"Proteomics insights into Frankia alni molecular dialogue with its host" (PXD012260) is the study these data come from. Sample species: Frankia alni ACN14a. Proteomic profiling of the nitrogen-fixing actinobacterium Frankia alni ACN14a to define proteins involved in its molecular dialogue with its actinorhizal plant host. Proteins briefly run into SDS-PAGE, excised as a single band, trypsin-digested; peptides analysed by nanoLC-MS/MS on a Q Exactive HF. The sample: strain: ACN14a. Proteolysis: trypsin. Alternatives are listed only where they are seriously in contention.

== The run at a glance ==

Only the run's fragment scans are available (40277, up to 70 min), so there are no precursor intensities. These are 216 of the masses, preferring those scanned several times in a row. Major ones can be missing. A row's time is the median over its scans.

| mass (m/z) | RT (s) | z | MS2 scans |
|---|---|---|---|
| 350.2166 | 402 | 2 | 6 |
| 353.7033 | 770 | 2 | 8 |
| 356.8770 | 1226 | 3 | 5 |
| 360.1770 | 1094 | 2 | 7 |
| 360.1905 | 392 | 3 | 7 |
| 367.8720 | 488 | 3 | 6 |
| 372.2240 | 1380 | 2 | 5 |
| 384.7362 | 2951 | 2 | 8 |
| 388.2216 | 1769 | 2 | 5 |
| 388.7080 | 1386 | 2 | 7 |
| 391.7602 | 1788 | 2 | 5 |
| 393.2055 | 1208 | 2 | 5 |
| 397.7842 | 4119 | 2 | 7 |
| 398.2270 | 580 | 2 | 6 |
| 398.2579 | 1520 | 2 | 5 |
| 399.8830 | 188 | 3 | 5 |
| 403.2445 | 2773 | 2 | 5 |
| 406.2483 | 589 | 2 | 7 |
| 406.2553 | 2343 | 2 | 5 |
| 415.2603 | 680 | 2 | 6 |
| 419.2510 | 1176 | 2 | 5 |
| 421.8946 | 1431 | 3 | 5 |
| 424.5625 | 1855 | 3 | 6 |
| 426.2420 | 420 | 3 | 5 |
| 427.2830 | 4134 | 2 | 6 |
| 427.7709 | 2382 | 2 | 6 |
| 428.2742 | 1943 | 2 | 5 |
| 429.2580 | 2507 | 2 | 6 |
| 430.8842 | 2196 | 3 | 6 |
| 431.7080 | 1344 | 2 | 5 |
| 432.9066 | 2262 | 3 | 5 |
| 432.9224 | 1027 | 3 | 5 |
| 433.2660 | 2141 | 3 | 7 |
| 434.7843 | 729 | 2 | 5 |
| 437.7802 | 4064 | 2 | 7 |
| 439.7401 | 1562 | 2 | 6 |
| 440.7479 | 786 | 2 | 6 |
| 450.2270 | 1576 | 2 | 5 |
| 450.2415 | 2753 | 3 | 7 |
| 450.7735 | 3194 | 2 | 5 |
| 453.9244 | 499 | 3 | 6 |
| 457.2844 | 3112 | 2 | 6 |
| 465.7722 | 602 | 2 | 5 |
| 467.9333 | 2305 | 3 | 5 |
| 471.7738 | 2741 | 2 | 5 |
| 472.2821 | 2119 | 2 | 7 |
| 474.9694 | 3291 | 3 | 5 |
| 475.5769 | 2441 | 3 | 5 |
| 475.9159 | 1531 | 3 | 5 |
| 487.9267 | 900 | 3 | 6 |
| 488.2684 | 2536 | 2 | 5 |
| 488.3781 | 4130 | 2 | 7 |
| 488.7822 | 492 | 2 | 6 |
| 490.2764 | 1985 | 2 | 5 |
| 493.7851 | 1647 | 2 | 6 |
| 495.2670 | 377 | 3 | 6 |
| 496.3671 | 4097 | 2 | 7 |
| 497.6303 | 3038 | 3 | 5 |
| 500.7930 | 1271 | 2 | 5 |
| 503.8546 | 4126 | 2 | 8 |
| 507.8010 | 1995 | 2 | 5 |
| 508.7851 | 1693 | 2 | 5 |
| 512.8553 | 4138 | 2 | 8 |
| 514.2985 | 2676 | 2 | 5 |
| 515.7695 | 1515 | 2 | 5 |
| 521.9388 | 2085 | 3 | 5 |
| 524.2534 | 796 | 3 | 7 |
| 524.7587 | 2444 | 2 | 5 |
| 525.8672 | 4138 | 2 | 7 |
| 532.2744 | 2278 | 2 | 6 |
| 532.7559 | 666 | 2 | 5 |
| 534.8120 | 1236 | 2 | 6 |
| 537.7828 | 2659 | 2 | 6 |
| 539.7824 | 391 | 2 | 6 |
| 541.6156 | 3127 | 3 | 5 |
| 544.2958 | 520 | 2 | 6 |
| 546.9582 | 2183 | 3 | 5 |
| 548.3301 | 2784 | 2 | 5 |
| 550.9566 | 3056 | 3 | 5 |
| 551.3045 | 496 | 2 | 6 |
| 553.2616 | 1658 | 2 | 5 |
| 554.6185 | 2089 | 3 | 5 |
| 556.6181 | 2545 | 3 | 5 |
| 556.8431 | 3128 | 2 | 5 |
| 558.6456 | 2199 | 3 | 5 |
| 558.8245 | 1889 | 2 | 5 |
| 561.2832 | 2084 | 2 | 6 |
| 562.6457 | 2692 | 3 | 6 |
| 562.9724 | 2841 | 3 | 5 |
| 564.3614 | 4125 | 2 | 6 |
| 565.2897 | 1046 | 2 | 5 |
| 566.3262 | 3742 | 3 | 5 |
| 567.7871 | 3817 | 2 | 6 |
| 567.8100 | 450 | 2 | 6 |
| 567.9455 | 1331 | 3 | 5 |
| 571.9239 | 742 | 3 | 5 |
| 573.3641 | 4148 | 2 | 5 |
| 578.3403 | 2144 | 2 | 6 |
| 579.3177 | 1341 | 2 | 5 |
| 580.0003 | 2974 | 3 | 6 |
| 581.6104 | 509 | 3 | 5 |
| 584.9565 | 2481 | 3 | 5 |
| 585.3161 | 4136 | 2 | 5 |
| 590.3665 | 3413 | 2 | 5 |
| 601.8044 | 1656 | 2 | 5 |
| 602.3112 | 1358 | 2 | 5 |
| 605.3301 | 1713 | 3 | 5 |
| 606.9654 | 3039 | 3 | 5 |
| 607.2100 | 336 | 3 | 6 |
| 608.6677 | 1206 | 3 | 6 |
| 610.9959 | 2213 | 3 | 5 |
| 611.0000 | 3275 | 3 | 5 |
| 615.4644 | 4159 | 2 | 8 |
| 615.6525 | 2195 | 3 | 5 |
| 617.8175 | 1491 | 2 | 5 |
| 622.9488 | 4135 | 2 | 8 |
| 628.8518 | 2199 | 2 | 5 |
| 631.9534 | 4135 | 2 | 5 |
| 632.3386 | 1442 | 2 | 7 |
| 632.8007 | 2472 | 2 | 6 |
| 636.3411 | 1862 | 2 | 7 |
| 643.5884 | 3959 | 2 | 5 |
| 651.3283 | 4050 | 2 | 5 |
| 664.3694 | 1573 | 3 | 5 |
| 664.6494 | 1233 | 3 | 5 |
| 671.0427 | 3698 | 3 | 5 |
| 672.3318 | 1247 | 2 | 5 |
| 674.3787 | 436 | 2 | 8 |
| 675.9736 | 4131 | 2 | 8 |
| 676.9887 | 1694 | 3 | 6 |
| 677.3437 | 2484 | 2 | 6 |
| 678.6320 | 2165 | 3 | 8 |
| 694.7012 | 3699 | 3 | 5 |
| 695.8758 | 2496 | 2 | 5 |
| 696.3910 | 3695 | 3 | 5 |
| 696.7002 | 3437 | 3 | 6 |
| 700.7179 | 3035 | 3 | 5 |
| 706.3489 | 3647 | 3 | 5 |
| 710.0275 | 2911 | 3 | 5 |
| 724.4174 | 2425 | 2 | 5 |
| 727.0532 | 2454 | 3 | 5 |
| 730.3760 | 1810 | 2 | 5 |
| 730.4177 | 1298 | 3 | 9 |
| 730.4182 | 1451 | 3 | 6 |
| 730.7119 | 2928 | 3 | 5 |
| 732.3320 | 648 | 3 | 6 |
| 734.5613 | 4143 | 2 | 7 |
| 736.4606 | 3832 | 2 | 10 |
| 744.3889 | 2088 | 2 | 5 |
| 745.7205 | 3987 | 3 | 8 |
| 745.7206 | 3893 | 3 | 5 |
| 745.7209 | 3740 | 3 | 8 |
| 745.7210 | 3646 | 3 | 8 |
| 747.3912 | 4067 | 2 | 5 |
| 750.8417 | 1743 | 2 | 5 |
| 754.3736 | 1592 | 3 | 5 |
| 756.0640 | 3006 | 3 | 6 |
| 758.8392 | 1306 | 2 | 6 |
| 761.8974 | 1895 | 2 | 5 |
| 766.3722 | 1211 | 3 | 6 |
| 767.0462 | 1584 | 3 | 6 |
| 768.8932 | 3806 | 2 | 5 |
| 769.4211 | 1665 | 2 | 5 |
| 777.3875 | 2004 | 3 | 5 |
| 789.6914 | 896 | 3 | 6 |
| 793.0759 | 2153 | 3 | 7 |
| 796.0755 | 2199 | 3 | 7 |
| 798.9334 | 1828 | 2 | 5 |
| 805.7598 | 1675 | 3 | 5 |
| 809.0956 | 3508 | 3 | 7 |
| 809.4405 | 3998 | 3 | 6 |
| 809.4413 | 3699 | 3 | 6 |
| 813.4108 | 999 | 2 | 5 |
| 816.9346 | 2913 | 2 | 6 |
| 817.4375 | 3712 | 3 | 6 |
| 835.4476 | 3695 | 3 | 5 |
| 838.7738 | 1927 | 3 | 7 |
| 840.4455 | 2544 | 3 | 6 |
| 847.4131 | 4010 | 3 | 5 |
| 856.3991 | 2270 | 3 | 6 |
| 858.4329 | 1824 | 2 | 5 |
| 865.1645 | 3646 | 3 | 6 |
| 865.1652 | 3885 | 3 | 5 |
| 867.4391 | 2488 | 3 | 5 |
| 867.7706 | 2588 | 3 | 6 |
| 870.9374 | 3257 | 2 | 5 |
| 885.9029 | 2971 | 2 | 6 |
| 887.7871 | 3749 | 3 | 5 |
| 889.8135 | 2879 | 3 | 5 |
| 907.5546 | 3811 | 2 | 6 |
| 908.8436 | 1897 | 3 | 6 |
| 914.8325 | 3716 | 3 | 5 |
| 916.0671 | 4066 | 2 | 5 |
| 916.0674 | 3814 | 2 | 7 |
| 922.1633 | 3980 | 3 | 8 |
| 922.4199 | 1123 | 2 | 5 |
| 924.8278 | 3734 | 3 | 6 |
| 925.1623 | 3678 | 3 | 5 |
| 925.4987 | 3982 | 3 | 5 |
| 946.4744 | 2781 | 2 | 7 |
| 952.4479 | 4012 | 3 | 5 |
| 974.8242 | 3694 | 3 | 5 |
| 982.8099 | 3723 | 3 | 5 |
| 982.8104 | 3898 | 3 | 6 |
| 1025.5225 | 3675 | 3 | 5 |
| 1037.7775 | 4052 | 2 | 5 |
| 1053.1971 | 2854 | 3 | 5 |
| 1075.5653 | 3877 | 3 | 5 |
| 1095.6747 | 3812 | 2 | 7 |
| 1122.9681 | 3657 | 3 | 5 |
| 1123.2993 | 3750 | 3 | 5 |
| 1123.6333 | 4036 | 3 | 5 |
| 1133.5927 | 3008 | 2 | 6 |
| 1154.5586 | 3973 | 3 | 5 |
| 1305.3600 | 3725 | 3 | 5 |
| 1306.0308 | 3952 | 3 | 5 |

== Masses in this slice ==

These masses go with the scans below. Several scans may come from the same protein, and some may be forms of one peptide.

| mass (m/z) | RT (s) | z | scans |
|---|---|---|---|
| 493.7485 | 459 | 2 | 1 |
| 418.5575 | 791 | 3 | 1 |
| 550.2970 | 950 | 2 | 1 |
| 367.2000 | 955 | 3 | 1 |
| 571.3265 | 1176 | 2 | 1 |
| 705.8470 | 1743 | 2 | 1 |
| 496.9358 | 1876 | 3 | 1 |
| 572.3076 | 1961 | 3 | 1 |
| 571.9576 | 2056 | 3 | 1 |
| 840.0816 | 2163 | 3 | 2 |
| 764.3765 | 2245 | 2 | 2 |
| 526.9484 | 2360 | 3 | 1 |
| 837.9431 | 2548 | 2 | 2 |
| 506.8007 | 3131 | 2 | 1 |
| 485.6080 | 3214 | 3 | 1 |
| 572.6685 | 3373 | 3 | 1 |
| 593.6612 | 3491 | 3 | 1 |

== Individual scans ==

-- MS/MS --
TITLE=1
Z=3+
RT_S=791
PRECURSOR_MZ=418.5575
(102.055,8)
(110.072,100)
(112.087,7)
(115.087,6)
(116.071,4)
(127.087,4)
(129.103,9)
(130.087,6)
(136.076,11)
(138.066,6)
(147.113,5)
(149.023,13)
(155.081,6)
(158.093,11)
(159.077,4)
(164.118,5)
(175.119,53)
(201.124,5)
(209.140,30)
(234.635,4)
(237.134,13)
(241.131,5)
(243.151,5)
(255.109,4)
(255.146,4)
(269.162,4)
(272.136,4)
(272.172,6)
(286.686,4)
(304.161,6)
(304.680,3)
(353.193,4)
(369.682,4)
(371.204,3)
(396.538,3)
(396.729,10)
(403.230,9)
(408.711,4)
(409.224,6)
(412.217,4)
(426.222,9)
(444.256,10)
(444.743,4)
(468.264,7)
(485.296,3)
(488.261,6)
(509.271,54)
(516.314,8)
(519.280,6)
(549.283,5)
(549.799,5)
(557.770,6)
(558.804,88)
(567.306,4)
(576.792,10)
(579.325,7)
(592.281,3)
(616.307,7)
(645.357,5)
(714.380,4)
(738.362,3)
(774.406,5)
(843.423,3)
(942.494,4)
Best hit: HVSREELVER (firm)
Explained peaks: imm. E (102.055) | imm. H (110.072) | imm. R-NH3 (112.087) | y1-NH3 (158.093) | y1 (175.119) | a2 (209.140) | b2 (237.134) | y2 (304.161) | b6 2+ (369.682) | y3 (403.230) | b7 2+ (426.222) | y8 2+ (509.271) | y4 (516.314) | y9-H2O 2+ (549.799) | y9 2+ (558.804) | b5-NH3 (592.281) | y5 (645.357) | y6 (774.406)

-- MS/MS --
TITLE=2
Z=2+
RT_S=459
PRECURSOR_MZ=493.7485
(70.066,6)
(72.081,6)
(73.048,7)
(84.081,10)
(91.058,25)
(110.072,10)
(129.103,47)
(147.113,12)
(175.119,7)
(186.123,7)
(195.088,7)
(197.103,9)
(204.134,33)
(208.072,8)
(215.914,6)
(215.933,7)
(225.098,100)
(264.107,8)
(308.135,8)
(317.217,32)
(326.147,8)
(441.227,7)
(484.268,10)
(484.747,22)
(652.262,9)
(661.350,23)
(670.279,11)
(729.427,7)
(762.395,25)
Best hit: SHTGATDIGK (firm)
Explained peaks: imm. K-NH3 (84.081) | imm. H (110.072) | y1-H2O (129.103) | y1 (147.113) | y2-H2O (186.123) | a2 (197.103) | y2 (204.134) | b2 (225.098) | b3-H2O (308.135) | y3 (317.217) | b3 (326.147) | y9-H2O 2+ (441.227) | precursor-H2O 2+ (484.747) | b7-H2O (652.262) | y7 (661.350) | b7 (670.279) | y8 (762.395)

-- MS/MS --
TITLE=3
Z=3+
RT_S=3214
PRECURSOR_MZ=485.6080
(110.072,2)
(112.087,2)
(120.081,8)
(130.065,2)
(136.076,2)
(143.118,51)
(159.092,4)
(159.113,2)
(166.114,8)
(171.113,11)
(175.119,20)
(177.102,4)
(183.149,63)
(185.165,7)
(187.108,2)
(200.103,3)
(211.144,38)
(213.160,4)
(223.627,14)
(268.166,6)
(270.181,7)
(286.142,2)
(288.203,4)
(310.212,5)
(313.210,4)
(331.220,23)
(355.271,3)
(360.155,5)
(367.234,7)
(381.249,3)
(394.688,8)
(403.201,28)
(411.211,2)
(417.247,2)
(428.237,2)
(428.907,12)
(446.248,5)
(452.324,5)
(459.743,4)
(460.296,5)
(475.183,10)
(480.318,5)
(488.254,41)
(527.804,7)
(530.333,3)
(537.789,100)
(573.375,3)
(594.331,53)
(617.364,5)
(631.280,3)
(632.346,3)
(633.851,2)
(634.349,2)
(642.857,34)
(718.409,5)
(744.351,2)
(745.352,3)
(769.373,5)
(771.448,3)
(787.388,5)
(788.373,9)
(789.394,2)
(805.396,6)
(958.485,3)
Best hit: GLPLVGLPFDDRR (firm)
Explained peaks: imm. R-NH3 (112.087) | imm. F (120.081) | a2 (143.118) | y2 2+ (166.114) | b2 (171.113) | y1 (175.119) | internal-LP-CO (183.149) | internal-LV-CO (185.165) | internal-LP (211.144) | internal-LV (213.160) | y3 2+ (223.627) | b3 (268.166) | internal-LVG (270.181) | internal-PLV (310.212) | y2-H2O (313.210) | y2 (331.220) | internal-PFD (360.155) | internal-PLVG (367.234) | b4 (381.249) | y6-NH3 2+ (394.688) | y6 2+ (403.201) | y3-H2O (428.237) | y11 3+ (428.907) | y3 (446.248) | a5 (452.324) | y7 2+ (459.743) | internal-PFDD (475.183) | b5 (480.318) | y8 2+ (488.254) | y9 2+ (537.789) | y10 2+ (594.331) | internal-PFDDR (631.280) | b12-NH3 2+ (632.346) | y11-H2O 2+ (633.851) | y11-NH3 2+ (634.349) | y11 2+ (642.857) | y6-H2O (787.388) | y6-NH3 (788.373) | y6 (805.396)
Probable co-eluting peptide: AQAVDALATSLELR, 3+, precursor 486.60. Ions: b2 (200.103) | y2 (288.203) | y3 (417.247) | y4 (530.333) | y5 (617.364) | y6 (718.409)

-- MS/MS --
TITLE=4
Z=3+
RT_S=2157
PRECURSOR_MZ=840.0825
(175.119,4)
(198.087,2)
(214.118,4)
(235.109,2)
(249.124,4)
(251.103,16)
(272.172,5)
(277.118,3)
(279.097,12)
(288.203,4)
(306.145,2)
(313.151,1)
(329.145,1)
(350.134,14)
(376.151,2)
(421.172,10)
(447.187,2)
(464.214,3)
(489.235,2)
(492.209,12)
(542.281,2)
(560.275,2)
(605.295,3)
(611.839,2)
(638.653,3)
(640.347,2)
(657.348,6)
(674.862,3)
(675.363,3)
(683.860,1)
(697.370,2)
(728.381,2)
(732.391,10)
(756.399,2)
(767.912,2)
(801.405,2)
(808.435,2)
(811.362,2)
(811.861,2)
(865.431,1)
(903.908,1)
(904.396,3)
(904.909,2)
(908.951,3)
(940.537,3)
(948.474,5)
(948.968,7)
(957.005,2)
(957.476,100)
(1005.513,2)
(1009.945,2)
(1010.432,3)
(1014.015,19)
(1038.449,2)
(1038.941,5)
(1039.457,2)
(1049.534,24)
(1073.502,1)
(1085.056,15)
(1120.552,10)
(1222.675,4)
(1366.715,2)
Best hit: DYAAALPSQASEVSQASQPAGGTRR (good)
Explained peaks: y1 (175.119) | internal-AAA (214.118) | internal-YA (235.109) | a2 (251.103) | b2 (279.097) | internal-YAA (306.145) | internal-PSQ (313.151) | b3 (350.134) | b4 (421.172) | a5 (464.214) | b5 (492.209) | b6 (605.295) | y7-NH3 (697.370) | y16 2+ (801.405) | y17 2+ (865.431) | y18 2+ (908.951) | y19-H2O 2+ (948.474) | y19-NH3 2+ (948.968) | y19 2+ (957.476) | y20-NH3 2+ (1005.513) | y20 2+ (1014.015) | y21 2+ (1049.534) | y22 2+ (1085.056)

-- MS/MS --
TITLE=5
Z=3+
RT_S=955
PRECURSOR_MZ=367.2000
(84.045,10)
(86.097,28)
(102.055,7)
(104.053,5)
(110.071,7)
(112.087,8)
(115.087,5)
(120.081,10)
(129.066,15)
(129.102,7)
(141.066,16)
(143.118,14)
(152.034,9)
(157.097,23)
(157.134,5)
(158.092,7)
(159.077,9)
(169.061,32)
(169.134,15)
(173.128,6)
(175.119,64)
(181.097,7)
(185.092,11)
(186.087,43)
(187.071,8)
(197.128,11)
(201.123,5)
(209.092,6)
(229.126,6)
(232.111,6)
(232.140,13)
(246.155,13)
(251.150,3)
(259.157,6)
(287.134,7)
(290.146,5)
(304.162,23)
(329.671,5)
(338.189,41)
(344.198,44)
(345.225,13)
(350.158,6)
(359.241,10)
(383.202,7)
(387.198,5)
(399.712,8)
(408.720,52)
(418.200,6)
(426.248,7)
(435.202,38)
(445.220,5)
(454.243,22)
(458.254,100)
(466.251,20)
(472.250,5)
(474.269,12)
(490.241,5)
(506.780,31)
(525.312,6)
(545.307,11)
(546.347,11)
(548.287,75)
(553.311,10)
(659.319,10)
Best hit: SPVEIRGEGR (firm)
Explained peaks: imm. E-H2O (84.045) | imm. L/I (86.097) | imm. E (102.055) | imm. R-NH3 (112.087) | a2 (157.097) | y1-NH3 (158.092) | internal-GE-CO (159.077) | internal-GE-H2O (169.061) | internal-PV-CO (169.134) | y1 (175.119) | y3 2+ (181.097) | b2 (185.092) | internal-GE (187.071) | internal-PV (197.128) | y2 (232.140) | y9 3+ (338.189) | y6 2+ (344.198) | y7-H2O 2+ (399.712) | y7 2+ (408.720) | y4 (418.200) | y8 2+ (458.254) | y9 2+ (506.780)

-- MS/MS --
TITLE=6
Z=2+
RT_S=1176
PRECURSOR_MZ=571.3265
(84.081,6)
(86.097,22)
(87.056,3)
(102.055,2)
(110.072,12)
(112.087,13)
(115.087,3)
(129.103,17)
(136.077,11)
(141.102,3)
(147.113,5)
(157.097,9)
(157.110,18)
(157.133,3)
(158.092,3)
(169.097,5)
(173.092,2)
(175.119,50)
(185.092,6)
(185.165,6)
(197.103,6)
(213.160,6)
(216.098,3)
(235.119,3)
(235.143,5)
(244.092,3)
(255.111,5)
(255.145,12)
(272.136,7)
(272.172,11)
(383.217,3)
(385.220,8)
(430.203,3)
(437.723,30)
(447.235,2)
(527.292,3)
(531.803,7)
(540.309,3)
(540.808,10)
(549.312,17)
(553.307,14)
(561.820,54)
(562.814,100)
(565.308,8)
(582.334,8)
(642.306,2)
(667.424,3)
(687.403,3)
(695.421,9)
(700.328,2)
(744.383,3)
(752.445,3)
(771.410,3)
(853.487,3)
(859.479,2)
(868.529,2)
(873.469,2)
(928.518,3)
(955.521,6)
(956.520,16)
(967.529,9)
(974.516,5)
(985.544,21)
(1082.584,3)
Best hit: RGPTGIIGTNR (firm)
Explained peaks: imm. L/I (86.097) | imm. N (87.056) | imm. R-NH3 (112.087) | y1-H2O (157.110) | y1-NH3 (158.092) | y1 (175.119) | b2-NH3 (197.103) | internal-TN (216.098) | y2-NH3 (272.136) | y4-NH3 (430.203) | y4 (447.235) | precursor-NH3 2+ (562.814) | b6-NH3 (565.308) | b6 (582.334) | a7 (667.424) | b7 (695.421) | b8 (752.445) | b9 (853.487) | y9 (928.518) | b10 (967.529) | y10 (985.544)

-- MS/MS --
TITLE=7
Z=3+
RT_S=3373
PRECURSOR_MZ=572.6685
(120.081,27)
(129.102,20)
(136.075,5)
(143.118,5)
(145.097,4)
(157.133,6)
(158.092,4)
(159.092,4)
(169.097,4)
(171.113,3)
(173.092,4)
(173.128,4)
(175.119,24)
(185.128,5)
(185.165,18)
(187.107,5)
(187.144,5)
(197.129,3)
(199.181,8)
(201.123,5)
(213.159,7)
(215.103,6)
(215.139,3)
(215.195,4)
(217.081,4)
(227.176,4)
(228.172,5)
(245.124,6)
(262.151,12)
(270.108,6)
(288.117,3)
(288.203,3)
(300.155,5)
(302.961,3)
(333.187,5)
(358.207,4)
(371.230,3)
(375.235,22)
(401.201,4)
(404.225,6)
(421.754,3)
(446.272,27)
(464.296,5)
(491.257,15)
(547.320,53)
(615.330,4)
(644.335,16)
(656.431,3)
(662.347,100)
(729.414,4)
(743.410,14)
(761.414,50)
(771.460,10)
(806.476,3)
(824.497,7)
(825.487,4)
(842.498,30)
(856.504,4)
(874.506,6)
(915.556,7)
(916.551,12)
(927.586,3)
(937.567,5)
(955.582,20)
Best hit: VKLTTLDALVDTALSR (firm)
Explained peaks: internal-TA-CO (145.097) | internal-AL-CO (157.133) | y1-NH3 (158.092) | internal-TA (173.092) | internal-LS-CO (173.128) | y1 (175.119) | internal-AL (185.128) | internal-LV-CO (185.165) | internal-VD-CO (187.107) | internal-LT-CO (187.144) | internal-LT-H2O (197.129) | internal-LS (201.123) | internal-LV (213.159) | internal-VD (215.103) | internal-LT (215.139) | internal-DT (217.081) | b2 (228.172) | y2-NH3 (245.124) | y2 (262.151) | internal-DTA-H2O (270.108) | internal-DTA (288.117) | internal-LDA (300.155) | y3-NH3 (358.207) | y3 (375.235) | internal-TLDA (401.201) | b8 2+ (421.754) | y4 (446.272) | y5 (547.320) | y6-H2O (644.335) | b6 (656.431) | y6 (662.347) | y7-H2O (743.410) | y7 (761.414) | b7 (771.460) | b8 (842.498) | y8 (874.506) | a9 (927.586) | b9-H2O (937.567) | b9 (955.582)

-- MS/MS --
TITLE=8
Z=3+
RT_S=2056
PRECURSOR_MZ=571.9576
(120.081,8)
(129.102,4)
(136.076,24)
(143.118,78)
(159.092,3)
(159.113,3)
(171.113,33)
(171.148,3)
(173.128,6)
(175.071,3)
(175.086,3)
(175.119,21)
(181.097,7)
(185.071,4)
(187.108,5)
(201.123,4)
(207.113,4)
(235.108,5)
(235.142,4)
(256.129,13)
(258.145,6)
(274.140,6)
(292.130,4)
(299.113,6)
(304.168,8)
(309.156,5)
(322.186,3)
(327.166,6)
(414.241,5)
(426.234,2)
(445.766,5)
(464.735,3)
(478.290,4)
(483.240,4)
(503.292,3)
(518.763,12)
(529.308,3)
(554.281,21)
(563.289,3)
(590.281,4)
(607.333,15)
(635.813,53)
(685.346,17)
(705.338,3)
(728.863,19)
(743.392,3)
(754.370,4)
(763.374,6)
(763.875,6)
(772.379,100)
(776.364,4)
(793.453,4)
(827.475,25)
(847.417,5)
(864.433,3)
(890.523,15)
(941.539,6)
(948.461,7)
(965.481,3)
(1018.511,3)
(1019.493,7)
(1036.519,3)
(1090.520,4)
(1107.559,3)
Best hit: AVSSVYAATAADERFR (firm)
Explained peaks: imm. F (120.081) | imm. Y (136.076) | a2 (143.118) | internal-VS-CO (159.113) | b2 (171.113) | internal-SS (175.071) | y1 (175.119) | internal-VS (187.108) | internal-YA-CO (207.113) | internal-YA (235.108) | internal-VSS-H2O (256.129) | b3 (258.145) | internal-VSS (274.140) | y4 2+ (304.168) | y2 (322.186) | b4-H2O (327.166) | b5-H2O (426.234) | y3 (478.290) | y8 2+ (483.240) | y9 2+ (518.763) | y10 2+ (554.281) | y4 (607.333) | y11 2+ (635.813) | y12 2+ (685.346) | y5-NH3 (705.338) | y13 2+ (728.863) | y14-H2O 2+ (763.374) | y14-H2O 2+ 13C (763.875) | y14 2+ (772.379) | y6-NH3 (776.364) | y7 (864.433) | y8-NH3 (948.461) | y8 (965.481) | y9-H2O (1018.511) | y9-NH3 (1019.493) | y9 (1036.519) | y10-NH3 (1090.520) | y10 (1107.559)

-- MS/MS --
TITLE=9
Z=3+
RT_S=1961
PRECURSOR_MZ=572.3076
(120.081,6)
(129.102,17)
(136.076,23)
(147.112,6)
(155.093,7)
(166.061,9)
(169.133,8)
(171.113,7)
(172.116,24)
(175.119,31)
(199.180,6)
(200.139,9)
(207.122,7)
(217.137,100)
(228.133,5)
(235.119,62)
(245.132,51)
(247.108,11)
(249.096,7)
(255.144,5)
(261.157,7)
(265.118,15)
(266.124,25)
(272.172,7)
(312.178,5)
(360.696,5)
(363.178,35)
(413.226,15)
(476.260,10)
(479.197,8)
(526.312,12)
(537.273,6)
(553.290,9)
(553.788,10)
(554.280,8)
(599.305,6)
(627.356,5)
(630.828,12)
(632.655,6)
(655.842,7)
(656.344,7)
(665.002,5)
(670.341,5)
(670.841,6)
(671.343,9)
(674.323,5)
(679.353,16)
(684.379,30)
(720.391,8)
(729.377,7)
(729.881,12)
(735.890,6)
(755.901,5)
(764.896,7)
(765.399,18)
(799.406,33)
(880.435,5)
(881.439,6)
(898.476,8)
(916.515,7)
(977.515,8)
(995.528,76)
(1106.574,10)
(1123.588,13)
Best hit: MLLPHQPVDGTLTHR (firm)
Explained peaks: y1 (175.119) | internal-PH-CO (207.122) | a2 (217.137) | internal-PH (235.119) | b2 (245.132) | y4-NH3 2+ (255.144) | internal-HQ (266.124) | y2 (312.178) | b6 2+ (360.696) | internal-PHQ (363.178) | y3 (413.226) | internal-LPHQ (476.260) | y4 (526.312) | y10-H2O 2+ (553.290) | y10-NH3 2+ (553.788) | y5 (627.356) | y11 2+ (630.828) | y12-H2O 2+ (670.341) | y12-NH3 2+ (670.841) | y12-NH3 2+ 13C (671.343) | internal-PHQPVD (674.323) | y12 2+ (679.353) | y6 (684.379) | b6 (720.391) | y13 2+ (735.890) | y7 (799.406) | y8 (898.476) | b8 (916.515) | y9-H2O (977.515) | y9 (995.528) | y10 (1123.588)

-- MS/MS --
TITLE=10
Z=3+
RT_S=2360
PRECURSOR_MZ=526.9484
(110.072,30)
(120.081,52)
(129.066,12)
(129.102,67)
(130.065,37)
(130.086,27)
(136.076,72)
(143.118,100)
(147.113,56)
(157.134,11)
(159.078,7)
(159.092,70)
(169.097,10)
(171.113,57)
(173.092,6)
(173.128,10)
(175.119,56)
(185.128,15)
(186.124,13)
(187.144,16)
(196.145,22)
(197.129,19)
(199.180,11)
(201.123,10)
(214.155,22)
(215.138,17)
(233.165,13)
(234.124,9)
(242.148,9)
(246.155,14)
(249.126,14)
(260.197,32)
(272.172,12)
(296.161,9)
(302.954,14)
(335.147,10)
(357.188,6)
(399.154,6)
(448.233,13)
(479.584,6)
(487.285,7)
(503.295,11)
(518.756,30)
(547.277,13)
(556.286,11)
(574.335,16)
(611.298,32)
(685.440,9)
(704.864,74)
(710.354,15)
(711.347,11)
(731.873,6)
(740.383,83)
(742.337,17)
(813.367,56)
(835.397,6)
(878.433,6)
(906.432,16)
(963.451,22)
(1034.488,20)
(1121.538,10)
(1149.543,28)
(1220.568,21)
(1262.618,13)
Best hit: VAGTEREYVAGWIK (firm)
Explained peaks: internal-AG (129.066) | y1-H2O (129.102) | y1-NH3 (130.086) | imm. Y (136.076) | a2 (143.118) | y1 (147.113) | internal-GT (159.078) | imm. W (159.092) | b2 (171.113) | y2 (260.197) | y4 (503.295) | y5 (574.335) | y12 2+ (704.864) | y13-NH3 2+ (731.873) | y13 2+ (740.383) | a8 (878.433) | b8 (906.432)

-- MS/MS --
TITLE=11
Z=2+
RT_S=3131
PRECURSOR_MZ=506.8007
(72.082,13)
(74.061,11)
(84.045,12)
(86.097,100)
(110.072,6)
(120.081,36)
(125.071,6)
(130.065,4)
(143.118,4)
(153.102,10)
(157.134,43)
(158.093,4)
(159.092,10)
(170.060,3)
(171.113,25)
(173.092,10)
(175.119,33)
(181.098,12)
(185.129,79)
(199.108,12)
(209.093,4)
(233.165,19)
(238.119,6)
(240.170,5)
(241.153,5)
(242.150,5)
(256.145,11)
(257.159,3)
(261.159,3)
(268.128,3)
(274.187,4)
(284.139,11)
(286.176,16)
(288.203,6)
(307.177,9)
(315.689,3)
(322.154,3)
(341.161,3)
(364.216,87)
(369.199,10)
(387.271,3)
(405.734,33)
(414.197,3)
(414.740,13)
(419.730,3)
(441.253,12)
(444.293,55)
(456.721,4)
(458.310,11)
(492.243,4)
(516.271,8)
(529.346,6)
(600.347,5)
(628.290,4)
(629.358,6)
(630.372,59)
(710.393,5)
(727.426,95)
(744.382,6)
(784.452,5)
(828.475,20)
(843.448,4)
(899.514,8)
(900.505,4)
Best hit: LATPWGLVR (firm)
Explained peaks: imm. V (72.082) | imm. T (74.061) | imm. L/I (86.097) | internal-GL-CO (143.118) | a2 (157.134) | y1-NH3 (158.093) | imm. W (159.092) | internal-GL (171.113) | internal-AT (173.092) | y1 (175.119) | internal-TP-H2O (181.098) | b2 (185.129) | internal-TP (199.108) | internal-PW-CO (256.145) | y2-NH3 (257.159) | y2 (274.187) | internal-PW (284.139) | b3 (286.176) | y5-NH3 2+ (307.177) | y5 2+ (315.689) | internal-PWG (341.161) | y6 2+ (364.216) | y3 (387.271) | y7-H2O 2+ (405.734) | y7 2+ (414.740) | y8-H2O 2+ (441.253) | y4 (444.293) | y5 (630.372) | y6-NH3 (710.393) | y6 (727.426) | y7 (828.475) | y8 (899.514)
Probable co-eluting peptide: LFPTSGAVDLFGHR, 3+, precursor 506.27. Ions: b2 (261.159) | y3 (369.199) | y4 (516.271) | y6 (744.382) | y7 (843.448)

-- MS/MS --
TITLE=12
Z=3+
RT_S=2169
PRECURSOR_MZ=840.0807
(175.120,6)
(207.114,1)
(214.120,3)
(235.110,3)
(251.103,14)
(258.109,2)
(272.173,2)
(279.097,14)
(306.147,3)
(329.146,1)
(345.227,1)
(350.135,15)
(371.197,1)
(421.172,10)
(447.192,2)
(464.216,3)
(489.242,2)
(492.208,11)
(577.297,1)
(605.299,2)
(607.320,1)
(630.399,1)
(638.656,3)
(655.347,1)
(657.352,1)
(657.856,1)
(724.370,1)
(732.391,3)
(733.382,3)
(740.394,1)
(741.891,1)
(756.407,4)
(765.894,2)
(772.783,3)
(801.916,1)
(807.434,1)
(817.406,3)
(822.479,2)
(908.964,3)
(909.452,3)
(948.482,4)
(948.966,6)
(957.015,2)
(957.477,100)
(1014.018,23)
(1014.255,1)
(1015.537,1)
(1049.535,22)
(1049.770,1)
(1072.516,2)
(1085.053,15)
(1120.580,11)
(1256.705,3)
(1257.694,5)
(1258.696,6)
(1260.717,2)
The same precursor as scan 4 and at about the same time. The peaks in common include scan 4's b5, b6, y1, y18 2+, y19 2+, y20 2+, y21 2+ and y22 2+.
Best hit: DYAAALPSQASEVSQASQPAGGTRR (good)
Explained peaks: y1 (175.120) | internal-YA-CO (207.114) | internal-AAA (214.120) | internal-YA (235.110) | a2 (251.103) | b2 (279.097) | internal-YAA (306.147) | b3 (350.135) | b4 (421.172) | a5 (464.216) | b5 (492.208) | a6 (577.297) | b6 (605.299) | y13 2+ (657.856) | y15 2+ (765.894) | y18 2+ (908.964) | y19-H2O 2+ (948.482) | y19-NH3 2+ (948.966) | y19 2+ (957.477) | y20 2+ (1014.018) | y21 2+ (1049.535) | y22 2+ (1085.053) | y23 2+ (1120.580)

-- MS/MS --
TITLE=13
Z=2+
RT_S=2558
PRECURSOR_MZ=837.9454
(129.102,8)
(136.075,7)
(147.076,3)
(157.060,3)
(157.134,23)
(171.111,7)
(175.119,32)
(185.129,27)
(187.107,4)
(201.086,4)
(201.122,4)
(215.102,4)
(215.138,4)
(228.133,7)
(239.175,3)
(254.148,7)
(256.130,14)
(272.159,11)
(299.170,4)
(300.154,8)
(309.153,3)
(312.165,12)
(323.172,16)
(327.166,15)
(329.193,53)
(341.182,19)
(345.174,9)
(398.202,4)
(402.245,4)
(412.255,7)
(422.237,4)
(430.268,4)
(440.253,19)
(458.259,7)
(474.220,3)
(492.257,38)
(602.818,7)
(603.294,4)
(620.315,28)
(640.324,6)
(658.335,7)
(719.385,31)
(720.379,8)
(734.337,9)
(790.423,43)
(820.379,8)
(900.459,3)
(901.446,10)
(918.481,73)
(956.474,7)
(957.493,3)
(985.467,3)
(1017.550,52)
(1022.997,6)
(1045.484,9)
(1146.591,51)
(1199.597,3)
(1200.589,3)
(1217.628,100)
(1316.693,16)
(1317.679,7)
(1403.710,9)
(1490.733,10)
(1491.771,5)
Best hit: ALSSVAEVQAVQYPGR (firm)
Explained peaks: imm. Y (136.075) | a2 (157.134) | internal-VA (171.111) | y1 (175.119) | b2 (185.129) | internal-SV (187.107) | internal-AE (201.086) | internal-LS (201.122) | internal-VQ (228.133) | b3-H2O (254.148) | b3 (272.159) | internal-VQA (299.170) | internal-VAE (300.154) | y3-NH3 (312.165) | y3 (329.193) | b4-H2O (341.182) | internal-SSVA (345.174) | a5 (430.268) | b5-H2O (440.253) | b5 (458.259) | y4 (492.257) | y5-NH3 (603.294) | y5 (620.315) | b7-H2O (640.324) | b7 (658.335) | y6 (719.385) | y7 (790.423) | y8-NH3 (901.446) | y8 (918.481) | y9 (1017.550) | y10 (1146.591) | y11-NH3 (1200.589) | y11 (1217.628) | y12 (1316.693)

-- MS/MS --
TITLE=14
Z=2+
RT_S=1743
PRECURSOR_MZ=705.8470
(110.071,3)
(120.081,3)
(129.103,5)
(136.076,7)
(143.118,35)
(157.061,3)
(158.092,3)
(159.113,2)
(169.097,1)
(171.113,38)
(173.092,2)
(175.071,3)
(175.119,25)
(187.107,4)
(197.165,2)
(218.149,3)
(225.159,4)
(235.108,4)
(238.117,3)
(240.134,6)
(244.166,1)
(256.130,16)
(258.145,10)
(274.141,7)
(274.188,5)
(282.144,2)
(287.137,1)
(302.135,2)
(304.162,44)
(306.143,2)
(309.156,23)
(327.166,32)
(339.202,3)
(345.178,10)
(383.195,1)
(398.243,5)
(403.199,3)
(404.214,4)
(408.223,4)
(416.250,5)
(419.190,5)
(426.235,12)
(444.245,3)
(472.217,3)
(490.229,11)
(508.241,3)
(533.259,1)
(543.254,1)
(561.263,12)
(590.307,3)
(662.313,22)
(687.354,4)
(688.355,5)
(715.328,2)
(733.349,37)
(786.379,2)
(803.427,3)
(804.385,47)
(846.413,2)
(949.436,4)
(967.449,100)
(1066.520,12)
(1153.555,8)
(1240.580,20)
Compared with scan 8, this peptide measures about 303.17 Da lighter. Recurring here: that scan's b2, b3 and y1. Moved by the same mass: scan 8's y4 to 304.162 (y2 here), y7 to 561.263 (y5 here), y8 to 662.313 (y6 here), y9 to 733.349 (y7 here), y10 to 804.385 (y8 here).
Best hit: AVSSVYAATAADER (firm)
Explained peaks: imm. Y (136.076) | a2 (143.118) | internal-SS-H2O (157.061) | y1-NH3 (158.092) | internal-VS-CO (159.113) | internal-VS-H2O (169.097) | b2 (171.113) | internal-AT (173.092) | internal-SS (175.071) | y1 (175.119) | internal-VS (187.107) | internal-YA (235.108) | b3-H2O (240.134) | internal-VSS-H2O (256.130) | b3 (258.145) | internal-VSS (274.141) | y2-NH3 (287.137) | y2 (304.162) | internal-YAA (306.143) | b4-H2O (327.166) | b4 (345.178) | a5 (416.250) | y3 (419.190) | b5-H2O (426.235) | b5 (444.245) | y4-H2O (472.217) | y4 (490.229) | y5-H2O (543.254) | y5 (561.263) | y6 (662.313) | y7 (733.349) | y8-H2O (786.379) | y8 (804.385) | y9-H2O (949.436) | y9 (967.449) | y10 (1066.520) | y11 (1153.555) | y12 (1240.580)

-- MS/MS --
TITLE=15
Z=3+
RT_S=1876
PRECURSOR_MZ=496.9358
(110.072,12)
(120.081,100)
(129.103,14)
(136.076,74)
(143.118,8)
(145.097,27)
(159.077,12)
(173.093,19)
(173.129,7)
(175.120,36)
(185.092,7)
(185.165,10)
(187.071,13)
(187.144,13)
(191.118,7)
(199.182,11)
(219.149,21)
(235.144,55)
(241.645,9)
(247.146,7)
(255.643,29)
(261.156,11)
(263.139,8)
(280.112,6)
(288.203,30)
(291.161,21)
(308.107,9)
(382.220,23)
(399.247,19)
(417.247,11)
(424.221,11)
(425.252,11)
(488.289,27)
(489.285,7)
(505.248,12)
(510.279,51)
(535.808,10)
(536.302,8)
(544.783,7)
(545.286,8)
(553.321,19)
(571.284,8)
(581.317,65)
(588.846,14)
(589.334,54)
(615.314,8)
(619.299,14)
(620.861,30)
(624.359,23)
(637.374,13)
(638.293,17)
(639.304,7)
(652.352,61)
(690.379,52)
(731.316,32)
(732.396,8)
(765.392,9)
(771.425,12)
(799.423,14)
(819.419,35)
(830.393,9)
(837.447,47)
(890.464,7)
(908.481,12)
Best hit: RGPAQAAFTTAELR (firm)
Explained peaks: imm. F (120.081) | internal-TA-CO (145.097) | internal-TA (173.093) | y1 (175.120) | b5 2+ (255.643) | y2 (288.203) | b6 2+ (291.161) | b4 (382.220) | y3 (417.247) | b5 (510.279) | y10-H2O 2+ (545.286) | a6 (553.321) | b6 (581.317) | y5 (589.334) | a7 (624.359) | b7 (652.352) | y6 (690.379) | a8 (771.425) | b8 (799.423) | y7 (837.447) | y8 (908.481)

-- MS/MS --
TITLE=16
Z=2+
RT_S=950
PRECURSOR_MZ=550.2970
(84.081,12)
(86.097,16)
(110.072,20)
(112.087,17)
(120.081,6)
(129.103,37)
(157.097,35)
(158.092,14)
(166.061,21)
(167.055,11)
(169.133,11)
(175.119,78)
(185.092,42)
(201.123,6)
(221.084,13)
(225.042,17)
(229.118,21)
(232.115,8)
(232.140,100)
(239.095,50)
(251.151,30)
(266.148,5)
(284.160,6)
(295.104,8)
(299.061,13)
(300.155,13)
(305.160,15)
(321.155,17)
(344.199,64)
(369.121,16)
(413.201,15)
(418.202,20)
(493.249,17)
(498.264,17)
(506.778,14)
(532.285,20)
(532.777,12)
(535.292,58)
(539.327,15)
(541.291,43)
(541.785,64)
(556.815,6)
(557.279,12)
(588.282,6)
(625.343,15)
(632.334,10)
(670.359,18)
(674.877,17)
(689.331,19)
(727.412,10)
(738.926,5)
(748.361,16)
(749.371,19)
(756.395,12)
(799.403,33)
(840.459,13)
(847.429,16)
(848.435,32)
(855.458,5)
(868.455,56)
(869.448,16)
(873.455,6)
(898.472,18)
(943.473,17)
Same neutral mass as scan 5, in a different charge state and at about the same time. Shared peaks include that scan's b2, y1, y2, y4, y6 2+ and y9 2+.
Best hit: SPVEIRGEGR (firm)
Explained peaks: imm. L/I (86.097) | imm. R-NH3 (112.087) | a2 (157.097) | y1-NH3 (158.092) | y1 (175.119) | b2 (185.092) | internal-VE-CO (201.123) | internal-VE (229.118) | y2 (232.140) | b3-H2O (266.148) | b3 (284.160) | y6 2+ (344.199) | b4 (413.201) | y4 (418.202) | y9-NH3 2+ (498.264) | y9 2+ (506.778) | precursor-H2O 2+ (541.291) | precursor-NH3 2+ (541.785) | y5-NH3 (557.279) | y6-NH3 (670.359) | y7-NH3 (799.403) | a8 (840.459) | b8 (868.455) | y8-NH3 (898.472)

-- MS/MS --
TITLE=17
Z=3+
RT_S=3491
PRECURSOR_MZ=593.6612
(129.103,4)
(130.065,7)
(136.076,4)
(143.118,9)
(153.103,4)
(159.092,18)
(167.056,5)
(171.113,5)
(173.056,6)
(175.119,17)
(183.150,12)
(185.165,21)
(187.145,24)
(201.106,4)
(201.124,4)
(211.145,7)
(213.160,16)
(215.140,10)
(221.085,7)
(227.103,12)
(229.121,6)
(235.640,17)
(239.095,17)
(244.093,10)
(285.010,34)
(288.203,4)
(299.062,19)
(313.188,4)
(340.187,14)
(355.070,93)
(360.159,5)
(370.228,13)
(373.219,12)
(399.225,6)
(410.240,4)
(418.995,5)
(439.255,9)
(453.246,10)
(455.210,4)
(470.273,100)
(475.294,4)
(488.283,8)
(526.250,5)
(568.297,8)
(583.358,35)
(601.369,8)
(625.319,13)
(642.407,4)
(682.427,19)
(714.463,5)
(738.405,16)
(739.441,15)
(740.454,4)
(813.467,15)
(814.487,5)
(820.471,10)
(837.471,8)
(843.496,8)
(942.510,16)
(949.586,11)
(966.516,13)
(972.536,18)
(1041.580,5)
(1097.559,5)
Best hit: VLADPELVEMVLPPTR (firm)
Explained peaks: y1 (175.119) | internal-LP-CO (183.150) | a2 (185.165) | internal-LP (211.145) | b2 (213.160) | internal-PE (227.103) | y4 2+ (235.640) | internal-PEL (340.187) | internal-VEM (360.159) | y3 (373.219) | b4 (399.225) | internal-PELV (439.255) | y4-NH3 (453.246) | y4 (470.273) | internal-PELVE (568.297) | y5 (583.358) | b6 (625.319) | y6 (682.427) | b7 (738.405) | y7 (813.467) | b8 (837.471) | y8 (942.510) | b9 (966.516) | y9 (1041.580) | b10 (1097.559)

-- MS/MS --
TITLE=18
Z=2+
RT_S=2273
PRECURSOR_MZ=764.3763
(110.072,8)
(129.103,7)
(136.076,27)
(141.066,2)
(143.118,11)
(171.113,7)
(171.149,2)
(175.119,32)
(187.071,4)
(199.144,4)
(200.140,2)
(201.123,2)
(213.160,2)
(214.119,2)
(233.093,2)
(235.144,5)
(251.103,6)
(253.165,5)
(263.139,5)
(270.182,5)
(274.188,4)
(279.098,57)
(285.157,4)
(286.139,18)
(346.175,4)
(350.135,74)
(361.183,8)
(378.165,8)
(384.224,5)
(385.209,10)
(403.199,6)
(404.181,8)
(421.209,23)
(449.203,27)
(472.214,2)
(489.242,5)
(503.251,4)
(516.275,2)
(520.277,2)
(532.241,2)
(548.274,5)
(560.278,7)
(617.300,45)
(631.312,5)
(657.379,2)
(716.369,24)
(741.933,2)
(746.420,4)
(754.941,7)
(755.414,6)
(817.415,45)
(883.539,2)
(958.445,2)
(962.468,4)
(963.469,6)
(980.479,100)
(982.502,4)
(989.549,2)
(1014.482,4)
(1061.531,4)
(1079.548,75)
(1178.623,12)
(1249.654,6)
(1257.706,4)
Best hit: YDAVVYTVGAQGER (firm)
Explained peaks: imm. Y (136.076) | internal-AV-CO (143.118) | internal-AV (171.113) | internal-VV-CO (171.149) | y1 (175.119) | internal-DA (187.071) | internal-VV (199.144) | internal-TV (201.123) | internal-VY-CO (235.144) | a2 (251.103) | internal-VY (263.139) | internal-AVV (270.182) | b2 (279.098) | internal-DAV (286.139) | b3 (350.135) | y3 (361.183) | internal-DAVV (385.209) | a4 (421.209) | b4 (449.203) | y4-NH3 (472.214) | y4 (489.242) | a5 (520.277) | b5 (548.274) | y5 (560.278) | y6 (617.300) | y7 (716.369) | y8 (817.415) | y9-H2O (962.468) | y9 (980.479) | y10-H2O (1061.531) | y10 (1079.548) | y11 (1178.623) | y12 (1249.654)

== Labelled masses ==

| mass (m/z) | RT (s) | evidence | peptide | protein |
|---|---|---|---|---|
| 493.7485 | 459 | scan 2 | SHTGATDIGK | Uncharacterized protein (Q0RFX0) |
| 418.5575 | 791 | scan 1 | HVSREELVER | fprA |
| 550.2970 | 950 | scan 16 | SPVEIRGEGR | fprA |
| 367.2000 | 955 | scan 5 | SPVEIRGEGR | fprA |
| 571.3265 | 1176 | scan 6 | RGPTGIIGTNR | fprA |
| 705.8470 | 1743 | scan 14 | AVSSVYAATAADER | fprA |
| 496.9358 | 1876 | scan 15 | RGPAQAAFTTAELR | fprA |
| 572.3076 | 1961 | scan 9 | MLLPHQPVDGTLTHR | Uncharacterized protein (Q0RFX0) |
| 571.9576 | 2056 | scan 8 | AVSSVYAATAADERFR | fprA |
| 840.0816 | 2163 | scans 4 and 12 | DYAAALPSQASEVSQASQPAGGTRR | fprA |
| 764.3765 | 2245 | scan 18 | YDAVVYTVGAQGER | fprA |
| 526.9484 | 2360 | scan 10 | VAGTEREYVAGWIK | fprA |
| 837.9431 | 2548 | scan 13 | ALSSVAEVQAVQYPGR | Thioesterase involved in non-ribosomal peptide biosynthesis (Q0RJ13) |
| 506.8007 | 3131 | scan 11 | LATPWGLVR | fprA |
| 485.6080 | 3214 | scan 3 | GLPLVGLPFDDRR | fprA |
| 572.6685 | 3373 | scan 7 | VKLTTLDALVDTALSR | fprA |
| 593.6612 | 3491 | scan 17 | VLADPELVEMVLPPTR | Thioesterase involved in non-ribosomal peptide biosynthesis (Q0RJ13) |

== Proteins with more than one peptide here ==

- Scans 1, 3, 4, 5, 6, 7, 8, 10, 11, 12, 14, 15, 16 and 18: 12 peptides of ferredoxin--NADP(+) reductase (fprA, Q0RKC4). These scans cover residues 39-47, 59-74, 84-107, 197-210, 249-273, 281-290, 333-345, 355-379 and 449-464 of its 470 residues.
- Scans 2 and 9: 2 peptides of Uncharacterized protein (FRAAL4978, Q0RFX0). These scans cover residues 1-25 of its 401 residues.
- Scans 13 and 17: 2 peptides of Thioesterase involved in non-ribosomal peptide biosynthesis (FRAAL3859, Q0RJ13). These scans cover residues 44-59 and 158-173 of its 258 residues.